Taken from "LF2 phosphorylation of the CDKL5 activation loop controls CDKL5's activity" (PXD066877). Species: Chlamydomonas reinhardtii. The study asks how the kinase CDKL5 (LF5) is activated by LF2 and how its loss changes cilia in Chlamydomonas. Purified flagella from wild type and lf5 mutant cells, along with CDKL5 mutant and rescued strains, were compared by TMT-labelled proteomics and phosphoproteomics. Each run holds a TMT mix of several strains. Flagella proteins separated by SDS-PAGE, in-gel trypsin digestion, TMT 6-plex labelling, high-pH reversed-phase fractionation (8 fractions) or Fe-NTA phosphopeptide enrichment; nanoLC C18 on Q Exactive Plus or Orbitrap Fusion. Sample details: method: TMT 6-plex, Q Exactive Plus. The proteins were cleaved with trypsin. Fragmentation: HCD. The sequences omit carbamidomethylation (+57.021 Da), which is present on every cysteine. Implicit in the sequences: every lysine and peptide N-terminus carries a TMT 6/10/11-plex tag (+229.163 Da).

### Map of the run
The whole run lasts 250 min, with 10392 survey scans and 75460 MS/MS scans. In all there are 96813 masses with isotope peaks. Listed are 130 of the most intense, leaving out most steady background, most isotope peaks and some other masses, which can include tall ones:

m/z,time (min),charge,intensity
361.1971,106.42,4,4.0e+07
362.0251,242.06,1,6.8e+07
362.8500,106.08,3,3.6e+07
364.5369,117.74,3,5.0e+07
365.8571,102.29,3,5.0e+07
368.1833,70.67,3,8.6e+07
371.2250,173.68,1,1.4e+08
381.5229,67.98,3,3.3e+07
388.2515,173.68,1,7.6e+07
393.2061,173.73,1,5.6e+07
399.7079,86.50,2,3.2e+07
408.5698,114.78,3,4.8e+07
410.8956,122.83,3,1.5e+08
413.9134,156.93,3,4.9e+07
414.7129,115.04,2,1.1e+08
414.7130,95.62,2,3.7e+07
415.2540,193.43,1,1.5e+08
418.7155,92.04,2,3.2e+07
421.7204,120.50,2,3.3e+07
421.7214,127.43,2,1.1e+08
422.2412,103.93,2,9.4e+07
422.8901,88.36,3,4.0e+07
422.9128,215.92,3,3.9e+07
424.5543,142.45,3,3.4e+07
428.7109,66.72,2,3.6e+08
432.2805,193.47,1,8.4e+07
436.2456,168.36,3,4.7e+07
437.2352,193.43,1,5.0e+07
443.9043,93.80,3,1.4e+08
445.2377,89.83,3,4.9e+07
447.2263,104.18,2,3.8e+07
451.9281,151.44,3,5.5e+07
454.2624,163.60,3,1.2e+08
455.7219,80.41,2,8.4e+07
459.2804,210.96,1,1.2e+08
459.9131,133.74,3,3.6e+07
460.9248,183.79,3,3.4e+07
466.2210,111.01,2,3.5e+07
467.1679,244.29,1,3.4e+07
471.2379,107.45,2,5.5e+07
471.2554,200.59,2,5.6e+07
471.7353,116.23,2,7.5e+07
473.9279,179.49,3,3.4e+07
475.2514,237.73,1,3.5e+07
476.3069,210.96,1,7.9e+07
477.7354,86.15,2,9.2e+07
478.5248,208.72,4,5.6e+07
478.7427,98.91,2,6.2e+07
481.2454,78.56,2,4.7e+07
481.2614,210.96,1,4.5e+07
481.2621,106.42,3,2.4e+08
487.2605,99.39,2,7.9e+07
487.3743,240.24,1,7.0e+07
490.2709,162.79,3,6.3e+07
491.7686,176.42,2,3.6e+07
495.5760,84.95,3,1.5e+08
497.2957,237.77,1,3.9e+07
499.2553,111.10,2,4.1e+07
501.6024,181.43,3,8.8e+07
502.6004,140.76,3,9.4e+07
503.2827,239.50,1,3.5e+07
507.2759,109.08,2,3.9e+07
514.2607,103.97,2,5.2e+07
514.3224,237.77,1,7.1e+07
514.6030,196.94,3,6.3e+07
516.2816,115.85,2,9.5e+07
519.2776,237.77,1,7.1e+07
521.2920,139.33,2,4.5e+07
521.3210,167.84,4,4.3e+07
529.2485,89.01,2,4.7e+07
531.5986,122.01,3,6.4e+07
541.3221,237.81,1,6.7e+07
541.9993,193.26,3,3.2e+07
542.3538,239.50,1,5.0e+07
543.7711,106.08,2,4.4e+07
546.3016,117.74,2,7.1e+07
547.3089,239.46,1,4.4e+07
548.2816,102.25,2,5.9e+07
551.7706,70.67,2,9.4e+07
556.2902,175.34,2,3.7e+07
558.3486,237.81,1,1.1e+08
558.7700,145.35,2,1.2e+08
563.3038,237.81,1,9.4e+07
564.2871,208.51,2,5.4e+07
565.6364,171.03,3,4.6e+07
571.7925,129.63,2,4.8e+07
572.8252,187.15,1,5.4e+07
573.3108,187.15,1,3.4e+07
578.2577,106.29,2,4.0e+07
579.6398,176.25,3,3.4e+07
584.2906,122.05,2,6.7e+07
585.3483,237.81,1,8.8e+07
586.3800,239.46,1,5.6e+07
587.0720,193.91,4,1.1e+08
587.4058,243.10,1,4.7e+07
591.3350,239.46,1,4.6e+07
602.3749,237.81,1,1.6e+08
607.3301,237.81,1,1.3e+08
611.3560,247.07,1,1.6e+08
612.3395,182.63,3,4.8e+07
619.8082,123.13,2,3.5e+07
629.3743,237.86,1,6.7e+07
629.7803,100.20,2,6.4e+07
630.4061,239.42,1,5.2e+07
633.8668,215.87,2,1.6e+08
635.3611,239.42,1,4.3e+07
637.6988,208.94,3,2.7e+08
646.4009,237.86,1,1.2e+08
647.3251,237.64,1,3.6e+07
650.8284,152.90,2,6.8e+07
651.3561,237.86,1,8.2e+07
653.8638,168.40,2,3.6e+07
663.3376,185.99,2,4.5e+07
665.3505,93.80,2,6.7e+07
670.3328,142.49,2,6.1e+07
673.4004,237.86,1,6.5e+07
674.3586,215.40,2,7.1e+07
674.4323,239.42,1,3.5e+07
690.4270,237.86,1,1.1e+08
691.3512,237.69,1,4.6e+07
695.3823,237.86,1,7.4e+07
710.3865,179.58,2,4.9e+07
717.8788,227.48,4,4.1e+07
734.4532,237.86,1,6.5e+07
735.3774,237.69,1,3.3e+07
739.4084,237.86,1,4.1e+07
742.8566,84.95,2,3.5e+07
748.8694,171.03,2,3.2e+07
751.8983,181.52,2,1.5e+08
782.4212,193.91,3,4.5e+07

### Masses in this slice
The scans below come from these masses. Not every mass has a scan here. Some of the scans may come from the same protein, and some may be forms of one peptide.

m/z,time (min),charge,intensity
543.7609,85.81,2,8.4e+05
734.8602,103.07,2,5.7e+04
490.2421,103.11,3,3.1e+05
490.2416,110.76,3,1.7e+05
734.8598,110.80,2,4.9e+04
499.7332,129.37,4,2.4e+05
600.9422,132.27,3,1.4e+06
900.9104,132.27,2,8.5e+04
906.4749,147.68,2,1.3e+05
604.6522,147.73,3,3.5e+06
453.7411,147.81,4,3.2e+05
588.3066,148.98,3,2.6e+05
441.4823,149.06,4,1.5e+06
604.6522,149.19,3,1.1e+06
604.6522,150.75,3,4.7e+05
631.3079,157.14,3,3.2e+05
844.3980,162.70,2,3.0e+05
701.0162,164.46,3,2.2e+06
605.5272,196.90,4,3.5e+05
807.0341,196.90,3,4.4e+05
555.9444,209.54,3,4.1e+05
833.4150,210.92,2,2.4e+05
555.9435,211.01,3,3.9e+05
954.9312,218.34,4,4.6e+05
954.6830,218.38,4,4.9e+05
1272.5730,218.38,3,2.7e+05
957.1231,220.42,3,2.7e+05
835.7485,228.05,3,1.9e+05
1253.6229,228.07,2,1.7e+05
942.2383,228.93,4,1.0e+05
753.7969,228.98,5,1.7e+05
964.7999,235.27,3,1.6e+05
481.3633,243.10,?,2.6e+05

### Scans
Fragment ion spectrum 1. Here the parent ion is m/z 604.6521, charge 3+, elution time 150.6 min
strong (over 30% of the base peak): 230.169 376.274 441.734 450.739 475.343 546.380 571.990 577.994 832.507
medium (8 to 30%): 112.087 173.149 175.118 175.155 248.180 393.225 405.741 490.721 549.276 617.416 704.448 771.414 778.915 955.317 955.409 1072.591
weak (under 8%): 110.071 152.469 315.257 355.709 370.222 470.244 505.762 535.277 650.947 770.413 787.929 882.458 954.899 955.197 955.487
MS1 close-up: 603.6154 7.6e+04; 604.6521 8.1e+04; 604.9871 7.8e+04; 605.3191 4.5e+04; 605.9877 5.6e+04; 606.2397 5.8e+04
Proposed peptide: SRPAS(ph)GDGASAAVK
P(correct): 55%
Lower-ranked matches: S(ph)RPASGDGASAAVK (confidence 45%)
Ion assignments, taking the likeliest candidate:
376.274: y1 +K
475.343: y2 +V
546.380: y3 +A
617.416: y4 +A
704.448: y5 +S
832.507: y7 +GA
490.721: b7(2+)
355.709: b5-98(2+)
882.458: b7-98
441.734: b7-98(2+)
470.244: b8-98(2+)
505.762: b9-98(2+)
549.276: b10-98(2+)
571.990: prec-98(3+)
112.087: immonium R-17
230.169: tag ion

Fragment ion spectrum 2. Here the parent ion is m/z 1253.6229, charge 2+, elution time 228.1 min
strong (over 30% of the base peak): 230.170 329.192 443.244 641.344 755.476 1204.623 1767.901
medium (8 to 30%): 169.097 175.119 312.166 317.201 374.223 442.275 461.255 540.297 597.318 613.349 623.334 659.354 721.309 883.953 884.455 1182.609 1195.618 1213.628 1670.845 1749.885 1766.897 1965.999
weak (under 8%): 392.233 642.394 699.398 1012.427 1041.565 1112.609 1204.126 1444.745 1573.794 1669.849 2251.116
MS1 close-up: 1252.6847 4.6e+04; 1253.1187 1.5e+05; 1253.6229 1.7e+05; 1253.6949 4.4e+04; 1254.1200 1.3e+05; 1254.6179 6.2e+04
Proposed peptide: SGS(ph)PTPPGASSSAAGGGDITVLPGR as its M+1 isotope
P(correct): 55%
Lower-ranked matches: SGSPT(ph)PPGASSSAAGGGDITVLPGR as its M+1 isotope (confidence 35%)
Ion assignments, taking the likeliest candidate:
175.119: y1 +R
329.192: y3 +PG
442.275: y4 +L
642.394: y6 +TV
755.476: y7 +I
1041.565: y11
1112.609: y12 +A
1444.745: y16
1669.849: y19 +PGA
1766.897: y20 +P
883.953: y20(2+)
317.201: b1 +S
374.223: b2 +G
312.166: y3-17
1749.885: y20-17
443.244: b3-98
540.297: b4-98
641.344: b5-98
721.309: b5-18
1204.126: prec-98(2+)
230.170: tag ion
884.455: y20(2+)+i
1204.623: prec-98(2+)+i
1670.845: y19+i
1767.901: y20+i

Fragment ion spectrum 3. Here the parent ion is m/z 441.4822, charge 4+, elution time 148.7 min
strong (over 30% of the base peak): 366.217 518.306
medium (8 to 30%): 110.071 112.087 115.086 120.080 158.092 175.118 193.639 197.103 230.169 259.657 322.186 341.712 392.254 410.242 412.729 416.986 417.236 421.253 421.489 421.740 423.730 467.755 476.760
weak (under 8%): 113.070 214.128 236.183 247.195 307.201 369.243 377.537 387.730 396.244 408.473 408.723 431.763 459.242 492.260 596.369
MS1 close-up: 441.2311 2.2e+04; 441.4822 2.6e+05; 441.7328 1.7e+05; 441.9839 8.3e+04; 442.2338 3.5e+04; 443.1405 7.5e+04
Proposed peptide: RLNS(ph)HDGRPVFR
P(correct): 99%
Ion assignments:
175.118: y1 +R
322.186: y2 +F
421.253: y3 +V
518.306: y4 +P
259.657: y4(2+)
366.217: y6(2+) +GR
423.730: y7(2+) +D
492.260: y8(2+) +H
193.639: b1(2+) +R
307.201: b3(2+) +LN
158.092: y1-17
596.369: b3-17
341.712: b4-98(2+)
410.242: b5-98(2+)
467.755: b6-98(2+)
416.986: prec-98(4+)
214.128: internal-GR
110.071: immonium H
112.087: immonium R-17
120.080: immonium F
230.169: tag ion
417.236: prec-98(4+)+i

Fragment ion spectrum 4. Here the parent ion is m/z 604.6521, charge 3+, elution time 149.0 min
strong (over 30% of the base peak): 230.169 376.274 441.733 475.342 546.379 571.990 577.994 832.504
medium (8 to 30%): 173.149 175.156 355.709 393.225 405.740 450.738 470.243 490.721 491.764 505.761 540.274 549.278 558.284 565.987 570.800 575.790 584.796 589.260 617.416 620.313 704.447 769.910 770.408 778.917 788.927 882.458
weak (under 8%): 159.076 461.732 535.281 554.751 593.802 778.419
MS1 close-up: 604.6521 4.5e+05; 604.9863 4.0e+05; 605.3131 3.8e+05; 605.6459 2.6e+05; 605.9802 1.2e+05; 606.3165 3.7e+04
Proposed peptide: S(ph)RPASGDGASAAVK
P(correct): 60%
Lower-ranked matches: SRPAS(ph)GDGASAAVK (confidence 40%)
Ion assignments, taking the likeliest candidate:
376.274: y1 +K
475.342: y2 +V
546.379: y3 +A
617.416: y4 +A
704.447: y5 +S
832.504: y7 +GA
490.721: b7(2+)
554.751: b9(2+) +GA
355.709: b5-98(2+)
882.458: b7-98
441.733: b7-98(2+)
470.243: b8-98(2+)
505.761: b9-98(2+)
549.278: b10-98(2+)
589.260: b10-18(2+)
584.796: b11-98(2+)
620.313: b12-98(2+)
571.990: prec-98(3+)
159.076: internal-AS
230.169: tag ion

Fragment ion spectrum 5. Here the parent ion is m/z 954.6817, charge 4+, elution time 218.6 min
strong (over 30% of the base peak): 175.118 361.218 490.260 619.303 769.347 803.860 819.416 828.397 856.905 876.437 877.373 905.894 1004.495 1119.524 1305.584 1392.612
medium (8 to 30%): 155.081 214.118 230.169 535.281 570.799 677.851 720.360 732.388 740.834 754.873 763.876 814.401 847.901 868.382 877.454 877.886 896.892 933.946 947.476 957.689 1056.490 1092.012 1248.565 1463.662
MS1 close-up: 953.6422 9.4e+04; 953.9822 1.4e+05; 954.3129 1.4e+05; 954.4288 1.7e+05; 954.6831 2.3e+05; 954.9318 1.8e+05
Proposed peptide: GTGSQRPSS(ph)AGGGAGSEGPGSSAAAASGEDGAGSLEESVR as its M+1 isotope
P(correct): 35%
Lower-ranked matches: GTGSQRPS(ph)SAGGGAGSEGPGSSAAAASGEDGAGSLEESVR as its M+1 isotope (confidence 30%); GT(ph)GSQRPSSAGGGAGSEGPGSSAAAASGEDGAGSLEESVR as its M+1 isotope (confidence 20%); GTGS(ph)QRPSSAGGGAGSEGPGSSAAAASGEDGAGSLEESVR as its M+1 isotope (confidence 15%)
Ion assignments, taking the likeliest candidate:
175.118: y1 +R
361.218: y3 +SV
490.260: y4 +E
619.303: y5 +E
732.388: y6 +L
819.416: y7 +S
876.437: y8 +G
947.476: y9 +A
1004.495: y10 +G
1119.524: y11 +D
1248.565: y12 +E
1305.584: y13 +G
1392.612: y14 +S
1463.662: y15 +A
740.834: b14(2+)
769.347: b15(2+) +G
905.894: b18(2+) +SEG
535.281: b9-98(2+)
570.799: b10-98(2+)
720.360: b15-98(2+)
763.876: b16-98(2+)
803.860: b16-18(2+)
828.397: b17-98(2+)
868.382: b17-18(2+)
856.905: b18-98(2+)
896.892: b18-18(2+)
933.946: b20-98(2+)
1056.490: b23-98(2+)
1092.012: b24-98(2+)
155.081: internal-GP
214.118: internal-AAA
230.169: tag ion

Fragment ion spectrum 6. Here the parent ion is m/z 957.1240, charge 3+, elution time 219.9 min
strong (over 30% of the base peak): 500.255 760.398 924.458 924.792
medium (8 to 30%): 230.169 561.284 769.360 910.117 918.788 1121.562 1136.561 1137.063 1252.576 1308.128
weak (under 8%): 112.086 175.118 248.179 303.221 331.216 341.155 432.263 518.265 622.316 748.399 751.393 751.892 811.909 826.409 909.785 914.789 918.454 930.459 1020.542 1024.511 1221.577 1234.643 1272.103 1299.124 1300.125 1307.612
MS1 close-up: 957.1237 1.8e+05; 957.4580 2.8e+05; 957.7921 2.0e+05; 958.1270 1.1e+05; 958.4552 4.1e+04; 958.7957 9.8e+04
Proposed peptide: TTTTNNTSSDERLPPLAGADAAGGS(ph)R
P(correct): 90%
Ion assignments:
175.118: y1 +R
331.216: b1 +T
432.263: b2 +T
748.399: b5 +TTN
1252.576: b10
769.360: b12(2+) +ER
1136.561: b20(2+)
500.255: y6-98
1024.511: y12-98
1121.562: y13-98
561.284: y13-98(2+)
1234.643: y14-98
760.398: y16-98(2+)
1299.124: b25-98(2+)
303.221: a1
924.458: prec-98(3+)
112.086: immonium R-17
230.169: tag ion
924.792: prec-98(3+)+i
1137.063: b20(2+)+i

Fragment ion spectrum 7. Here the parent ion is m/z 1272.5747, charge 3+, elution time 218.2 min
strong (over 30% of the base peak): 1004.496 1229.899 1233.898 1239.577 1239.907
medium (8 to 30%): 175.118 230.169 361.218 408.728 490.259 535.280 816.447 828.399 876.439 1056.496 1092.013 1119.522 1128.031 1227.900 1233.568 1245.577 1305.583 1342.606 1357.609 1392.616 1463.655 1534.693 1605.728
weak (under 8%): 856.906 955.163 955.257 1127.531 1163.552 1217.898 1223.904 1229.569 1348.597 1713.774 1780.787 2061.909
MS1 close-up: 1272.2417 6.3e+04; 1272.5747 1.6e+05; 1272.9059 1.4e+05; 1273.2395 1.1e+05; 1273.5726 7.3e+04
Proposed peptide: GTGSQRPSS(ph)AGGGAGSEGPGSSAAAASGEDGAGSLEESVR as its M+1 isotope
P(correct): 55%
Lower-ranked matches: GTGSQRPS(ph)SAGGGAGSEGPGSSAAAASGEDGAGSLEESVR as its M+1 isotope (confidence 25%); GTGSQRPSSAGGGAGS(ph)EGPGSSAAAASGEDGAGSLEESVR as its M+1 isotope (confidence 5%)
Ion assignments, taking the likeliest candidate:
175.118: y1 +R
361.218: y3 +SV
490.259: y4 +E
876.439: y8
1004.496: y10 +GA
1119.522: y11 +D
1305.583: y13 +GE
1392.616: y14 +S
1463.655: y15 +A
1534.693: y16 +A
1605.728: y17 +A
2061.909: y23
816.447: b6
408.728: b6(2+)
535.280: b9-98(2+)
828.399: b17-98(2+)
856.906: b18-98(2+)
1056.496: b23-98(2+)
1092.013: b24-98(2+)
1127.531: b25-98(2+)
1239.577: prec-98(3+)
230.169: tag ion
1128.031: b25-98(2+)+i
1239.907: prec-98(3+)+i

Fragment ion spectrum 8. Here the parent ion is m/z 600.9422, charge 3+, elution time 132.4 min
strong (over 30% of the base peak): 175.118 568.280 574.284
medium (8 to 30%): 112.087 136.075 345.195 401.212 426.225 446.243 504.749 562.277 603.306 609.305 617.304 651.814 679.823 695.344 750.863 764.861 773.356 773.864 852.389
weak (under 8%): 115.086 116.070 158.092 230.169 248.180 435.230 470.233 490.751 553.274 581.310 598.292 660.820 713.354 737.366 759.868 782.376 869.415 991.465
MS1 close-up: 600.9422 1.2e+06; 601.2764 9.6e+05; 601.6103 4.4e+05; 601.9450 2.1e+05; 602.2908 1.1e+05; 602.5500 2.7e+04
Proposed peptide: DTYQDRPQS(ph)PER
P(correct): 99%
Ion assignments:
175.118: y1 +R
401.212: y3 +PE
345.195: b1 +D
446.243: b2 +T
609.305: b3 +Y
737.366: b4 +Q
852.389: b5 +D
504.749: b6(2+) +R
553.274: b7(2+) +P
617.304: b8(2+) +Q
158.092: y1-17
470.233: y4-98
598.292: y5-98
695.344: y6-98
426.225: y7-98(2+)
679.823: y11-98(2+)
991.465: b6-17
651.814: b9-98(2+)
764.861: b11-98(2+)
581.310: a3
568.280: prec-98(3+)
112.087: immonium R-17
136.075: immonium Y
230.169: tag ion

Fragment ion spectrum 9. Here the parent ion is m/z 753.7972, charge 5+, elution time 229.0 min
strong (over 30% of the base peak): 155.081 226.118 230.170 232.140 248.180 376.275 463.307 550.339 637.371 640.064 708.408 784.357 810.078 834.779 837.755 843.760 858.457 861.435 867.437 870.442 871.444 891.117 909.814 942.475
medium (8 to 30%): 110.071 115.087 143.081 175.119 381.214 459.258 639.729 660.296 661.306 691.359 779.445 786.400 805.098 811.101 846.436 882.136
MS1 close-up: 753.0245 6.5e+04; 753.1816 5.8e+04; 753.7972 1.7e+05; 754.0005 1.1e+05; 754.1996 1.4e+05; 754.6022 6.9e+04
Proposed peptide: AALRPAGAS(ph)TNVDEALRPQEATAAATAAAASSSK as its M+1 isotope
P(correct): 40%
Lower-ranked matches: AALRPAGAST(ph)NVDEALRPQEATAAATAAAASSSK as its M+1 isotope (confidence 30%); AALRPAGASTNVDEALRPQEATAAAT(ph)AAAASSSK as its M+1 isotope (confidence 10%); AALRPAGASTNVDEALRPQEAT(ph)AAATAAAASSSK as its M+1 isotope (confidence 5%)
Ion assignments, taking the likeliest candidate:
376.275: y1 +K
463.307: y2 +S
550.339: y3 +S
637.371: y4 +S
708.408: y5 +A
779.445: y6 +A
786.400: b20(3+)
810.078: b21(3+) +A
843.760: b22(3+) +T
891.117: b24(3+) +AA
226.118: internal-PAG
230.170: tag ion

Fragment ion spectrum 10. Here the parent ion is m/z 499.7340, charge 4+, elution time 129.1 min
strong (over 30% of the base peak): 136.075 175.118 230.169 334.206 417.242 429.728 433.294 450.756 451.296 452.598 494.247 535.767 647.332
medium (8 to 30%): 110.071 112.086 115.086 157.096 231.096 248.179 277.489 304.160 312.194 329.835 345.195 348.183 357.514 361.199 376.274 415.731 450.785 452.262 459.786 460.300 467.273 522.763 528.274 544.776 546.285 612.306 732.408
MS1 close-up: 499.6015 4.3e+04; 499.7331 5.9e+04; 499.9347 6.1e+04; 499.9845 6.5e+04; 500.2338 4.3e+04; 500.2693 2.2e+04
Proposed peptide: REHS(ph)HETYTELER
P(correct): 99%
Ion assignments:
175.118: y1 +R
304.160: y2 +E
417.242: y3 +L
546.285: y4 +E
647.332: y5 +T
528.274: y4-18
361.199: b4-98(2+)
429.728: b5-98(2+)
494.247: b6-98(2+)
544.776: b7-98(2+)
231.096: internal-ET
110.071: immonium H
112.086: immonium R-17
136.075: immonium Y
230.169: tag ion

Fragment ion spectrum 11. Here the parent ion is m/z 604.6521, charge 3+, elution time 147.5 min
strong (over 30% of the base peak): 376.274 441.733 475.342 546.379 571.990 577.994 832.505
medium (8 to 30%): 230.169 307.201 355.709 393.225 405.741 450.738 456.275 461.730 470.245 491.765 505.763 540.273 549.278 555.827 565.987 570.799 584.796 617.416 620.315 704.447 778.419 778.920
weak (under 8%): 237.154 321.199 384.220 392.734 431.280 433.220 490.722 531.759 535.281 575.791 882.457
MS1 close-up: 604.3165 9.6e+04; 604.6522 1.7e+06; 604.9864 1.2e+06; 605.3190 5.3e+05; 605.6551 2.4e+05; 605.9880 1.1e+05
Proposed peptide: SRPAS(ph)GDGASAAVK
P(correct): 99%
Ion assignments:
376.274: y1 +K
475.342: y2 +V
546.379: y3 +A
617.416: y4 +A
704.447: y5 +S
832.505: y7 +GA
237.154: b2(2+) +SR
321.199: b4(2+) +PA
490.722: b7(2+) +S(ph)GD
456.275: b2-17
355.709: b5-98(2+)
384.220: b6-98(2+)
882.457: b7-98
441.733: b7-98(2+)
470.245: b8-98(2+)
505.763: b9-98(2+)
549.278: b10-98(2+)
584.796: b11-98(2+)
620.315: b12-98(2+)
571.990: prec-98(3+)
230.169: tag ion

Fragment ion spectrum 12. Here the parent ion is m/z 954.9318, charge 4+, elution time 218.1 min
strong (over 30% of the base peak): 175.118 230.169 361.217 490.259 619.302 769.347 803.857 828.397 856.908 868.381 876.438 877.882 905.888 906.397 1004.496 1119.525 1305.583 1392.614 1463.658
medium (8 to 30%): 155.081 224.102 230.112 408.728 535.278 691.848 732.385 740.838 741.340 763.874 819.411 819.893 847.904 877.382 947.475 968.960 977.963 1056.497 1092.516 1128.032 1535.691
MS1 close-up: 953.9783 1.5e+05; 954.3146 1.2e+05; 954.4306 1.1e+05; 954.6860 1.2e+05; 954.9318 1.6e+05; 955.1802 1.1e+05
Proposed peptide: GTGSQRPSS(ph)AGGGAGSEGPGSSAAAASGEDGAGSLEESVR as its M+2 isotope
P(correct): 55%
Lower-ranked matches: GTGSQRPS(ph)SAGGGAGSEGPGSSAAAASGEDGAGSLEESVR as its M+2 isotope (confidence 35%)
Ion assignments, taking the likeliest candidate:
175.118: y1 +R
361.217: y3 +SV
490.259: y4 +E
619.302: y5 +E
732.385: y6 +L
819.411: y7 +S
876.438: y8 +G
947.475: y9 +A
1004.496: y10 +G
1119.525: y11 +D
1305.583: y13 +GE
1392.614: y14 +S
1463.658: y15 +A
408.728: b6(2+)
740.838: b14(2+)
769.347: b15(2+) +G
877.382: b17(2+) +SE
905.888: b18(2+) +G
535.278: b9-98(2+)
691.848: b14-98(2+)
763.874: b16-98(2+)
803.857: b16-18(2+)
828.397: b17-98(2+)
868.381: b17-18(2+)
856.908: b18-98(2+)
1056.497: b23-98(2+)
155.081: internal-GP
230.112: internal-SAA
230.169: tag ion
741.340: b14(2+)+i
877.882: b17(2+)+i
906.397: b18(2+)+i

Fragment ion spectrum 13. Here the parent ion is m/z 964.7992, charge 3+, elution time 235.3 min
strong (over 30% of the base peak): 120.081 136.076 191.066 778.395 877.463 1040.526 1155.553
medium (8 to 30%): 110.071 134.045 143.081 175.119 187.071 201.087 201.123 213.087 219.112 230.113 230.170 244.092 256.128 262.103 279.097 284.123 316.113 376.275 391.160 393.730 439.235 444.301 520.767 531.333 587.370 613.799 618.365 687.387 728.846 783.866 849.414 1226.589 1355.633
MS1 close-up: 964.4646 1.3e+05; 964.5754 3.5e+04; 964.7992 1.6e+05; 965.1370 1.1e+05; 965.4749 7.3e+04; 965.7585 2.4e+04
Proposed peptide: TDQEHPPPPPRM(ox)VVAAAAY(ph)HEPR as its M+1 isotope
P(correct): 30%
Lower-ranked matches: PHDSAADEVREEQEEQEQGAPRR (confidence 20%); T(ph)DQEHPPPPPRM(ox)VVAAAAYHEPR as its M+1 isotope (confidence 5%); something unlisted (confidence 45%)
Ion assignments, taking the likeliest candidate:
175.119: y1 +R
391.160: y5(2+)
783.866: y13(2+)
110.071: immonium H
136.076: immonium Y
230.170: tag ion

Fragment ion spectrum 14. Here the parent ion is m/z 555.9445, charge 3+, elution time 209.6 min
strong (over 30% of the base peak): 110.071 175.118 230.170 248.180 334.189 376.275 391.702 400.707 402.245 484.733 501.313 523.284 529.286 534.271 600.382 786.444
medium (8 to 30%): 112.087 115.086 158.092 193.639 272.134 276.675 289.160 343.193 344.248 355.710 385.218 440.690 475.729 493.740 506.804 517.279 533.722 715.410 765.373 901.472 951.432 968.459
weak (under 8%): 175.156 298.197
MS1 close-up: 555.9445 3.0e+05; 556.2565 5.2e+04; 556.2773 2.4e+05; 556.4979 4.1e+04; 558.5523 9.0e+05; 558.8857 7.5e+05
Proposed peptide: RPS(ph)DDADVVLGGR
P(correct): 99%
Ion assignments:
175.118: y1 +R
289.160: y3 +GG
402.245: y4 +L
501.313: y5 +V
600.382: y6 +V
715.410: y7 +D
786.444: y8 +A
901.472: y9 +D
193.639: b1(2+) +R
440.690: b5(2+)
533.722: b7(2+) +AD
158.092: y1-17
272.134: y3-17
385.218: y4-17
276.675: b3-98(2+)
334.189: b4-98(2+)
391.702: b5-98(2+)
968.459: b7-98
484.733: b7-98(2+)
534.271: b8-98(2+)
523.284: prec-98(3+)
112.087: immonium R-17
230.170: tag ion

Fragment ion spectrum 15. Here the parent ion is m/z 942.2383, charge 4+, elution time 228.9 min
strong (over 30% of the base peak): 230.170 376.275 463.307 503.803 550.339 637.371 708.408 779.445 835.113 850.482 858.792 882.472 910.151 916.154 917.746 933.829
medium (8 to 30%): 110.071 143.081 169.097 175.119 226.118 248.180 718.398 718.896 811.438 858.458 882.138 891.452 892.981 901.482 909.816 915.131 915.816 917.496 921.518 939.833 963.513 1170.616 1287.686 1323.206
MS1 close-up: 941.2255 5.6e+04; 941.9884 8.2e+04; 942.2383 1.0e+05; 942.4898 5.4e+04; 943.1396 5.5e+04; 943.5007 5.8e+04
Proposed peptide: AALRPAGAS(ph)TNVDEALRPQEATAAATAAAASSSK as its M+2 isotope
P(correct): 35%
Lower-ranked matches: AALRPAGAS(ph)TN(deam)VDEALRPQEATAAATAAAASSSK as its M+1 isotope (confidence 25%); AALRPAGAS(ph)TNVDEALRPQ(deam)EATAAATAAAASSSK as its M+1 isotope (confidence 25%); something unlisted (confidence 15%)
Ion assignments, taking the likeliest candidate:
376.275: y1 +K
463.307: y2 +S
550.339: y3 +S
637.371: y4 +S
708.408: y5 +A
779.445: y6 +A
850.482: y7 +A
921.518: y8 +A
503.803: b9-98(2+)
718.398: b13-98(2+)
226.118: internal-PAG
230.170: tag ion
718.896: b13-98(2+)+i

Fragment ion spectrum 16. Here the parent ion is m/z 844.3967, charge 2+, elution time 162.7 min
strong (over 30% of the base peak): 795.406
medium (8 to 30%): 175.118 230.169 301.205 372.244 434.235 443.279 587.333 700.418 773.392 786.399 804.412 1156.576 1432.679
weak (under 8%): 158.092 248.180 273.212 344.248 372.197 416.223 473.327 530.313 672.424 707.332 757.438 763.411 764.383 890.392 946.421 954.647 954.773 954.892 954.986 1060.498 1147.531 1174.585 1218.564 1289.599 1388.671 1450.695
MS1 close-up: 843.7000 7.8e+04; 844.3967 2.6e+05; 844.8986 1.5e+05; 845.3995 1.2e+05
Proposed peptide: AAASGLGGS(ph)TGDTSAR
P(correct): 95%
Ion assignments:
175.118: y1 +R
434.235: y4 +TSA
707.332: y7 +TGD
301.205: b1 +A
372.244: b2 +A
443.279: b3 +A
530.313: b4 +S
587.333: b5 +G
700.418: b6 +L
757.438: b7 +G
158.092: y1-17
416.223: y4-18
890.392: y10-98
1060.498: y12-98
1147.531: y13-98
1218.564: y14-98
1289.599: y15-98
1156.576: b12-98
273.212: a1
344.248: a2
672.424: a6
795.406: prec-98(2+)
230.169: tag ion

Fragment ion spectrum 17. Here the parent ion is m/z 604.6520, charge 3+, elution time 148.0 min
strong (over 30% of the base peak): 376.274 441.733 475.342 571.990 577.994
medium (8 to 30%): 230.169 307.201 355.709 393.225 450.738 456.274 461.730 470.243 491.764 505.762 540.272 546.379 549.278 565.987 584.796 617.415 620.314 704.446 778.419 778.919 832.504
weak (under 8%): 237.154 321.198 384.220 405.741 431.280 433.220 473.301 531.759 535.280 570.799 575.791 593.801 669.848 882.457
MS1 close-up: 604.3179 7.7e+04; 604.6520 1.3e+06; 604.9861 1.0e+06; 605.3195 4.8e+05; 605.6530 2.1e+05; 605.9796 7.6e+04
Same precursor as scan 11. Recurring here: that scan's b2(2+), b4(2+), y1, y2, y3, y4, y5 and y7.
Proposed peptide: SRPAS(ph)GDGASAAVK
P(correct): 99%
Ion assignments:
376.274: y1 +K
475.342: y2 +V
546.379: y3 +A
617.415: y4 +A
704.446: y5 +S
832.504: y7 +GA
473.301: b2 +SR
237.154: b2(2+)
321.198: b4(2+) +PA
456.274: b2-17
355.709: b5-98(2+)
384.220: b6-98(2+)
882.457: b7-98
441.733: b7-98(2+)
470.243: b8-98(2+)
505.762: b9-98(2+)
549.278: b10-98(2+)
584.796: b11-98(2+)
620.314: b12-98(2+)
669.848: b13-98(2+)
571.990: prec-98(3+)
230.169: tag ion

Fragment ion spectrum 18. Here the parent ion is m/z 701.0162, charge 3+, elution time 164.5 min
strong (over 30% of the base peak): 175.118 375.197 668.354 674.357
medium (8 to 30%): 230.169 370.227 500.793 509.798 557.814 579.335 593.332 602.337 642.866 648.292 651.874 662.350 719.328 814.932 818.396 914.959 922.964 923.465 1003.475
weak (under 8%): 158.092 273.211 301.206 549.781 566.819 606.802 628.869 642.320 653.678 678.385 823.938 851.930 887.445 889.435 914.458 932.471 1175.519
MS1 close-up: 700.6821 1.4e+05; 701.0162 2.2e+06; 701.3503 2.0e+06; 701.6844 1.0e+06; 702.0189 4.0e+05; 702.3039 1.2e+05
Proposed peptide: AS(ph)KTGDNAVAGTDAER
P(correct): 80%
Lower-ranked matches: ASKT(ph)GDNAVAGTDAER (confidence 15%)
Ion assignments, taking the likeliest candidate:
175.118: y1 +R
375.197: y3 +AE
648.292: y6 +GTD
719.328: y7 +A
818.396: y8 +V
889.435: y9 +A
1003.475: y10 +N
1175.519: y12 +GD
301.206: b1 +A
549.781: b6(2+)
606.802: b7(2+) +N
642.320: b8(2+) +A
158.092: y1-17
851.930: y15-98(2+)
370.227: b2-98
500.793: b6-98(2+)
557.814: b7-98(2+)
593.332: b8-98(2+)
642.866: b9-98(2+)
678.385: b10-98(2+)
814.932: b13-98(2+)
273.211: a1
668.354: prec-98(3+)
230.169: tag ion

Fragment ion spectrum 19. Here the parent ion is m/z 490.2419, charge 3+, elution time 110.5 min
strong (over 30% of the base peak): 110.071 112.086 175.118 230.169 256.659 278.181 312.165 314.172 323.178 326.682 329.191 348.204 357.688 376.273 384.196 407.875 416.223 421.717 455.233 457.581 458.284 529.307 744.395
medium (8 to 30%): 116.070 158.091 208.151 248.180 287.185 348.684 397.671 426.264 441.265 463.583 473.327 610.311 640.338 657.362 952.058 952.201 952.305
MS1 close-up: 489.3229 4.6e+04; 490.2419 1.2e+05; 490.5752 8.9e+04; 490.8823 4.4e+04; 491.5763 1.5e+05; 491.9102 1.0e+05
Proposed peptide: RGS(ph)DSQISPGR
P(correct): 99%
Ion assignments:
175.118: y1 +R
329.191: y3 +PG
416.223: y4 +S
529.307: y5 +I
657.362: y6 +Q
744.395: y7 +S
158.091: y1-17
312.165: y3-17
640.338: y6-17
426.264: b2-17
256.659: b3-98(2+)
314.172: b4-98(2+)
357.688: b5-98(2+)
397.671: b5-18(2+)
421.717: b6-98(2+)
457.581: prec-98(3+)
112.086: immonium R-17
230.169: tag ion

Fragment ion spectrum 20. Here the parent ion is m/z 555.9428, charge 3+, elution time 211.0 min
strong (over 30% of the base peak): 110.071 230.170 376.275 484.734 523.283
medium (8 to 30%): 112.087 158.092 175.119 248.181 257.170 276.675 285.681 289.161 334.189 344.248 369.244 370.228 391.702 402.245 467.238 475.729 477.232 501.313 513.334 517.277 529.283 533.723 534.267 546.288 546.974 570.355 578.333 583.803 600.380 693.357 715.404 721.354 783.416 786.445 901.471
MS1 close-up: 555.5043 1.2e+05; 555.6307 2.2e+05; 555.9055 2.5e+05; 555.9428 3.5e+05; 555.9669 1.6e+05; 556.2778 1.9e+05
The same precursor as scan 14. The peaks in common include that scan's y1, y3, y4, y5, y6, y7, y8 and y9.
Proposed peptide: RPS(ph)DDADVVLGGR
P(correct): 99%
Ion assignments:
175.119: y1 +R
289.161: y3 +GG
402.245: y4 +L
501.313: y5 +V
600.380: y6 +V
715.404: y7 +D
786.445: y8 +A
901.471: y9 +D
533.723: b7(2+)
158.092: y1-17
276.675: b3-98(2+)
334.189: b4-98(2+)
391.702: b5-98(2+)
484.734: b7-98(2+)
534.267: b8-98(2+)
583.803: b9-98(2+)
523.283: prec-98(3+)
112.087: immonium R-17
230.170: tag ion

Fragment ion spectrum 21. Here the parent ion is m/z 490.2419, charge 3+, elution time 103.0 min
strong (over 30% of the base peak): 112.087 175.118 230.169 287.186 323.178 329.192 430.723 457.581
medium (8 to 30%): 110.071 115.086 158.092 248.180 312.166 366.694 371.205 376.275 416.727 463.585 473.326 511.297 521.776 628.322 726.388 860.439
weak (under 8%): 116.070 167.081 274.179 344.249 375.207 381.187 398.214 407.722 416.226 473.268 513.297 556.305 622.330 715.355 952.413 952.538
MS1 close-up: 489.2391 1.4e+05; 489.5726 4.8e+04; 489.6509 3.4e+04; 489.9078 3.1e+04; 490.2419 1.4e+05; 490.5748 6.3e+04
Proposed peptide: RGSDSQIS(ph)PGR
P(correct): 99%
Ion assignments:
175.118: y1 +R
329.192: y3 +PG
323.178: b4(2+)
366.694: b5(2+) +S
860.439: b6 +Q
430.723: b6(2+)
158.092: y1-17
312.166: y3-17
398.214: y4-98
511.297: y5-98
726.388: y7-98
513.297: b3-17
628.322: b4-17
715.355: b5-17
521.776: b8-98(2+)
457.581: prec-98(3+)
112.087: immonium R-17
230.169: tag ion

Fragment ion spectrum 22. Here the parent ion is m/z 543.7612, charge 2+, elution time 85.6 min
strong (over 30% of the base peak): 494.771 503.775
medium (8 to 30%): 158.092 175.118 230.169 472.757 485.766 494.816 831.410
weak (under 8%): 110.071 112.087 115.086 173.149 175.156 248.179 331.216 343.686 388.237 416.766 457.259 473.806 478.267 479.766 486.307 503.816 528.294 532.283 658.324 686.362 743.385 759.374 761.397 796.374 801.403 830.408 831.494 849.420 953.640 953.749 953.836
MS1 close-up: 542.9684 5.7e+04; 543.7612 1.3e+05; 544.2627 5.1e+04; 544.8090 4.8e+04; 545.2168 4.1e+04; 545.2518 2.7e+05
Proposed peptide: TGS(ph)ATGGAR
P(correct): 98%
Ion assignments:
175.118: y1 +R
532.283: y6
331.216: b1 +T
388.237: b2 +G
158.092: y1-17
658.324: y8-98
457.259: b3-98
528.294: b4-98
686.362: b6-98
743.385: b7-98
494.771: prec-98(2+)
112.087: immonium R-17
230.169: tag ion

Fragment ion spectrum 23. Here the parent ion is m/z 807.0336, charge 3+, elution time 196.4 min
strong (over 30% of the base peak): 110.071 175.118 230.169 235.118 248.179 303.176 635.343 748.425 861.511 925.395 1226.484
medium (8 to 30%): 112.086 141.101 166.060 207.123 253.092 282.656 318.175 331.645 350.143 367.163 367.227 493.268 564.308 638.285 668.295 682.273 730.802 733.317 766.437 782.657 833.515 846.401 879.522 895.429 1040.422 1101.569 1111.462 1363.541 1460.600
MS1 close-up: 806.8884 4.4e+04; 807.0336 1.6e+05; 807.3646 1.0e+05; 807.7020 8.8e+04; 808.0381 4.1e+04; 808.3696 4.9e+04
Proposed peptide: HGS(ph)AALLPHDADGAEYSDQR
P(correct): 99%
Ion assignments:
175.118: y1 +R
303.176: y2 +Q
668.295: y5 +YSD
925.395: y8 +GAE
1040.422: y9 +D
1111.462: y10 +A
1226.484: y11 +D
1363.541: y12 +H
682.273: y12(2+)
1460.600: y13 +P
730.802: y13(2+)
367.227: b1 +H
331.645: b4(2+) +GS(ph)A
733.317: b5 +A
367.163: b5(2+)
846.401: b6 +L
493.268: b3-98
564.308: b4-98
282.656: b4-98(2+)
635.343: b5-98
318.175: b5-98(2+)
748.425: b6-98
861.511: b7-98
207.123: internal-PH-28
235.118: internal-PH
253.092: internal-HD
350.143: internal-PHD
110.071: immonium H
112.086: immonium R-17
230.169: tag ion

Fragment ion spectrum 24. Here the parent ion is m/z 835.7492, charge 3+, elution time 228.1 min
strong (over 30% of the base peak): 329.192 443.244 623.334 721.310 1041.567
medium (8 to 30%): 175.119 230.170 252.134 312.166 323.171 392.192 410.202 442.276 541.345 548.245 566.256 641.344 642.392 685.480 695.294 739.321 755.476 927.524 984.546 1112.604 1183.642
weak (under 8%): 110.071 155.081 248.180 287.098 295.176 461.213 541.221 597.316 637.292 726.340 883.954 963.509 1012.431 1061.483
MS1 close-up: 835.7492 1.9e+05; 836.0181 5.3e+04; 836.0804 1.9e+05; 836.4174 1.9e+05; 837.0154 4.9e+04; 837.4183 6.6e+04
Proposed peptide: SGS(ph)PTPPGASSSAAGGGDITVLPGR
P(correct): 80%
Lower-ranked matches: S(ph)GSPTPPGASSSAAGGGDITVLPGR (confidence 5%)
Ion assignments, taking the likeliest candidate:
175.119: y1 +R
329.192: y3 +PG
442.276: y4 +L
541.345: y5 +V
642.392: y6 +T
755.476: y7 +I
927.524: y9 +GD
984.546: y10 +G
1041.567: y11 +G
1112.604: y12 +A
1183.642: y13 +A
883.954: y20(2+)
541.221: b3 +SGS(ph)
739.321: b5 +PT
1061.483: b9
312.166: y3-17
443.244: b3-98
641.344: b5-98
721.310: b5-18
963.509: b9-98
155.081: internal-PG
252.134: internal-PPG
287.098: internal-GGGD
323.171: internal-PPGA
410.202: internal-PPGAS
230.170: tag ion

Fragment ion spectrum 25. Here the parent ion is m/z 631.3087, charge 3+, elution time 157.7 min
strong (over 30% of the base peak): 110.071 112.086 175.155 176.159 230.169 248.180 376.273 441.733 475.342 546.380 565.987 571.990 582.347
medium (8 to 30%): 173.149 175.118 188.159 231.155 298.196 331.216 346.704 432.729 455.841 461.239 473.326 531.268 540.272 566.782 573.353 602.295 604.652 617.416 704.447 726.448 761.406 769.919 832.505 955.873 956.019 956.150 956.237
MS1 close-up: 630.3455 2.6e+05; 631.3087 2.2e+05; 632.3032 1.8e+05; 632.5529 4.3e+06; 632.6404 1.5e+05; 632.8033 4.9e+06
Against scan 11, the neutral mass is about 79.97 Da heavier. The peaks in common include that scan's y1, y2, y3, y4, y5 and y7.
Proposed peptide: S(ph)RPAS(ph)GDGASAAVK
P(correct): 85%
Lower-ranked matches: something unlisted (confidence 15%)
Ion assignments:
376.273: y1 +K
475.342: y2 +V
546.380: y3 +A
617.416: y4 +A
704.447: y5 +S
832.505: y7 +GA
112.086: immonium R-17
230.169: tag ion

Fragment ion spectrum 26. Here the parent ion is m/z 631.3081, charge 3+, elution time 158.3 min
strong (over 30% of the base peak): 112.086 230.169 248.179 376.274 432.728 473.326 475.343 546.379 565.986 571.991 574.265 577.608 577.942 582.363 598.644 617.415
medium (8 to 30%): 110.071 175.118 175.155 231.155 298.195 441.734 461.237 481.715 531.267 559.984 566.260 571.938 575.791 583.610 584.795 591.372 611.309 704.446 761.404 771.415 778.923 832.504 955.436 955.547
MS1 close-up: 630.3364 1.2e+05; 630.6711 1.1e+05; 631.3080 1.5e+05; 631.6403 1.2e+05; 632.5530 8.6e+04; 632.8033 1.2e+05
Same precursor as scan 25. Shared peaks include scan 25's y1, y2, y3, y4, y5 and y7.
Proposed peptide: S(ph)RPAS(ph)GDGASAAVK
P(correct): 90%
Ion assignments:
376.274: y1 +K
475.343: y2 +V
546.379: y3 +A
617.415: y4 +A
704.446: y5 +S
832.504: y7 +GA
481.715: b7-98(2+)
598.644: prec-98(3+)
112.086: immonium R-17
230.169: tag ion

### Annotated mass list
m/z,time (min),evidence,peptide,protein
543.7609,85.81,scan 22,TGS(ph)ATGGAR,Uncharacterized protein (A0A2K3E7S9)
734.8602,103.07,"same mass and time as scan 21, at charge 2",RGSDSQIS(ph)PGR,Uncharacterized protein (A0A2K3CZI3)
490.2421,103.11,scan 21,RGSDSQIS(ph)PGR,Uncharacterized protein (A0A2K3CZI3)
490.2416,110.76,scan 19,RGS(ph)DSQISPGR,Uncharacterized protein (A0A2K3CZI3)
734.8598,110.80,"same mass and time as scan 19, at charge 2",RGS(ph)DSQISPGR,Uncharacterized protein (A0A2K3CZI3)
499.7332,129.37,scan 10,REHS(ph)HETYTELER,Uncharacterized protein (A0A2K3CZI3)
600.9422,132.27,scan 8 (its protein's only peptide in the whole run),DTYQDRPQS(ph)PER,Eukaryotic translation initiation factor 2A (A0A2K3DHP9) (rests on one peptide)
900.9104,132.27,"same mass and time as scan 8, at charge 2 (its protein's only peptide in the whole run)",DTYQDRPQS(ph)PER,Eukaryotic translation initiation factor 2A (A0A2K3DHP9) (rests on one peptide)
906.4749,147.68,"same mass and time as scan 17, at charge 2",SRPAS(ph)GDGASAAVK,PLAT domain-containing protein (A0A2K3DWS6)
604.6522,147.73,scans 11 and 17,SRPAS(ph)GDGASAAVK,PLAT domain-containing protein (A0A2K3DWS6)
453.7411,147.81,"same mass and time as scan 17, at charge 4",SRPAS(ph)GDGASAAVK,PLAT domain-containing protein (A0A2K3DWS6)
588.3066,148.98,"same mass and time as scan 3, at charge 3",RLNS(ph)HDGRPVFR,Uncharacterized protein (A0A2K3CZI3)
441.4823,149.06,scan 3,RLNS(ph)HDGRPVFR,Uncharacterized protein (A0A2K3CZI3)
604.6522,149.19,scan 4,S(ph)RPASGDGASAAVK (site uncertain),PLAT domain-containing protein (A0A2K3DWS6)
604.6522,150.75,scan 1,SRPAS(ph)GDGASAAVK (site uncertain),PLAT domain-containing protein (A0A2K3DWS6)
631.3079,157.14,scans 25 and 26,S(ph)RPAS(ph)GDGASAAVK,PLAT domain-containing protein (A0A2K3DWS6)
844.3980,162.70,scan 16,AAASGLGGS(ph)TGDTSAR,Uncharacterized protein (A0A2K3E7S9)
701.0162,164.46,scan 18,AS(ph)KTGDNAVAGTDAER (site uncertain),Uncharacterized protein (A0A2K3CZI3)
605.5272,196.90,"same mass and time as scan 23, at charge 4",HGS(ph)AALLPHDADGAEYSDQR,Uncharacterized protein (A0A2K3CZI3)
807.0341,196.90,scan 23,HGS(ph)AALLPHDADGAEYSDQR,Uncharacterized protein (A0A2K3CZI3)
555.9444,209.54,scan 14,RPS(ph)DDADVVLGGR,Uncharacterized protein (A0A2K3CZI3)
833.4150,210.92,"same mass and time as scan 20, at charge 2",RPS(ph)DDADVVLGGR,Uncharacterized protein (A0A2K3CZI3)
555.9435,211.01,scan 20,RPS(ph)DDADVVLGGR,Uncharacterized protein (A0A2K3CZI3)
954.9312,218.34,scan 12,GTGSQRPSS(ph)AGGGAGSEGPGSSAAAASGEDGAGSLEESVR as its M+2 isotope (site uncertain),PLAT domain-containing protein (A0A2K3DWS6)
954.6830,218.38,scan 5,GTGSQRPSS(ph)AGGGAGSEGPGSSAAAASGEDGAGSLEESVR as its M+1 isotope (site uncertain),PLAT domain-containing protein (A0A2K3DWS6)
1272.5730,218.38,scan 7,GTGSQRPSS(ph)AGGGAGSEGPGSSAAAASGEDGAGSLEESVR as its M+1 isotope (site uncertain),PLAT domain-containing protein (A0A2K3DWS6)
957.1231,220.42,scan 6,TTTTNNTSSDERLPPLAGADAAGGS(ph)R,CFAP157
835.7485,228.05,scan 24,SGS(ph)PTPPGASSSAAGGGDITVLPGR (site uncertain),CFAP157
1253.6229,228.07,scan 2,SGS(ph)PTPPGASSSAAGGGDITVLPGR as its M+1 isotope (site uncertain),CFAP157
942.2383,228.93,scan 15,AALRPAGAS(ph)TNVDEALRPQEATAAATAAAASSSK as its M+2 isotope (uncertain),PLAT domain-containing protein (A0A2K3DWS6)
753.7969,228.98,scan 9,AALRPAGAS(ph)TNVDEALRPQEATAAATAAAASSSK as its M+1 isotope (site uncertain),PLAT domain-containing protein (A0A2K3DWS6)
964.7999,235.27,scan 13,TDQEHPPPPPRM(ox)VVAAAAY(ph)HEPR as its M+1 isotope (only a guess),"PLAT domain-containing protein (A0A2K3DWS6), if the peptide is right"
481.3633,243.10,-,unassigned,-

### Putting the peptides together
- Scans 1, 4, 5, 7, 9, 11, 12, 15, 17, 25 and 26: 3 peptides of PLAT domain-containing protein (CHLRE_03g166800v5, A0A2K3DWS6). These scans cover residues 1533-1546 and 1716-1789 of its 1904 residues. Scan 13 may belong here too.
- Scans 2, 6 and 24: 2 peptides of Cilia- and flagella-associated protein 157 (CFAP157, A8JID5). These scans cover residues 935-985 of its 1206 residues.
- Scans 3, 10, 14, 18, 19, 20, 21 and 23: 6 peptides of Uncharacterized protein (CHLRE_13g567500v5, A0A2K3CZI3). These scans cover residues 447-462, 591-603, 606-625, 707-719, 1652-1662 and 1962-1973 of its 1975 residues.
- Scans 16 and 22: 2 peptides of Uncharacterized protein (CHLRE_01g046250v5, A0A2K3E7S9). These scans cover residues 147-162 and 305-313 of its 618 residues.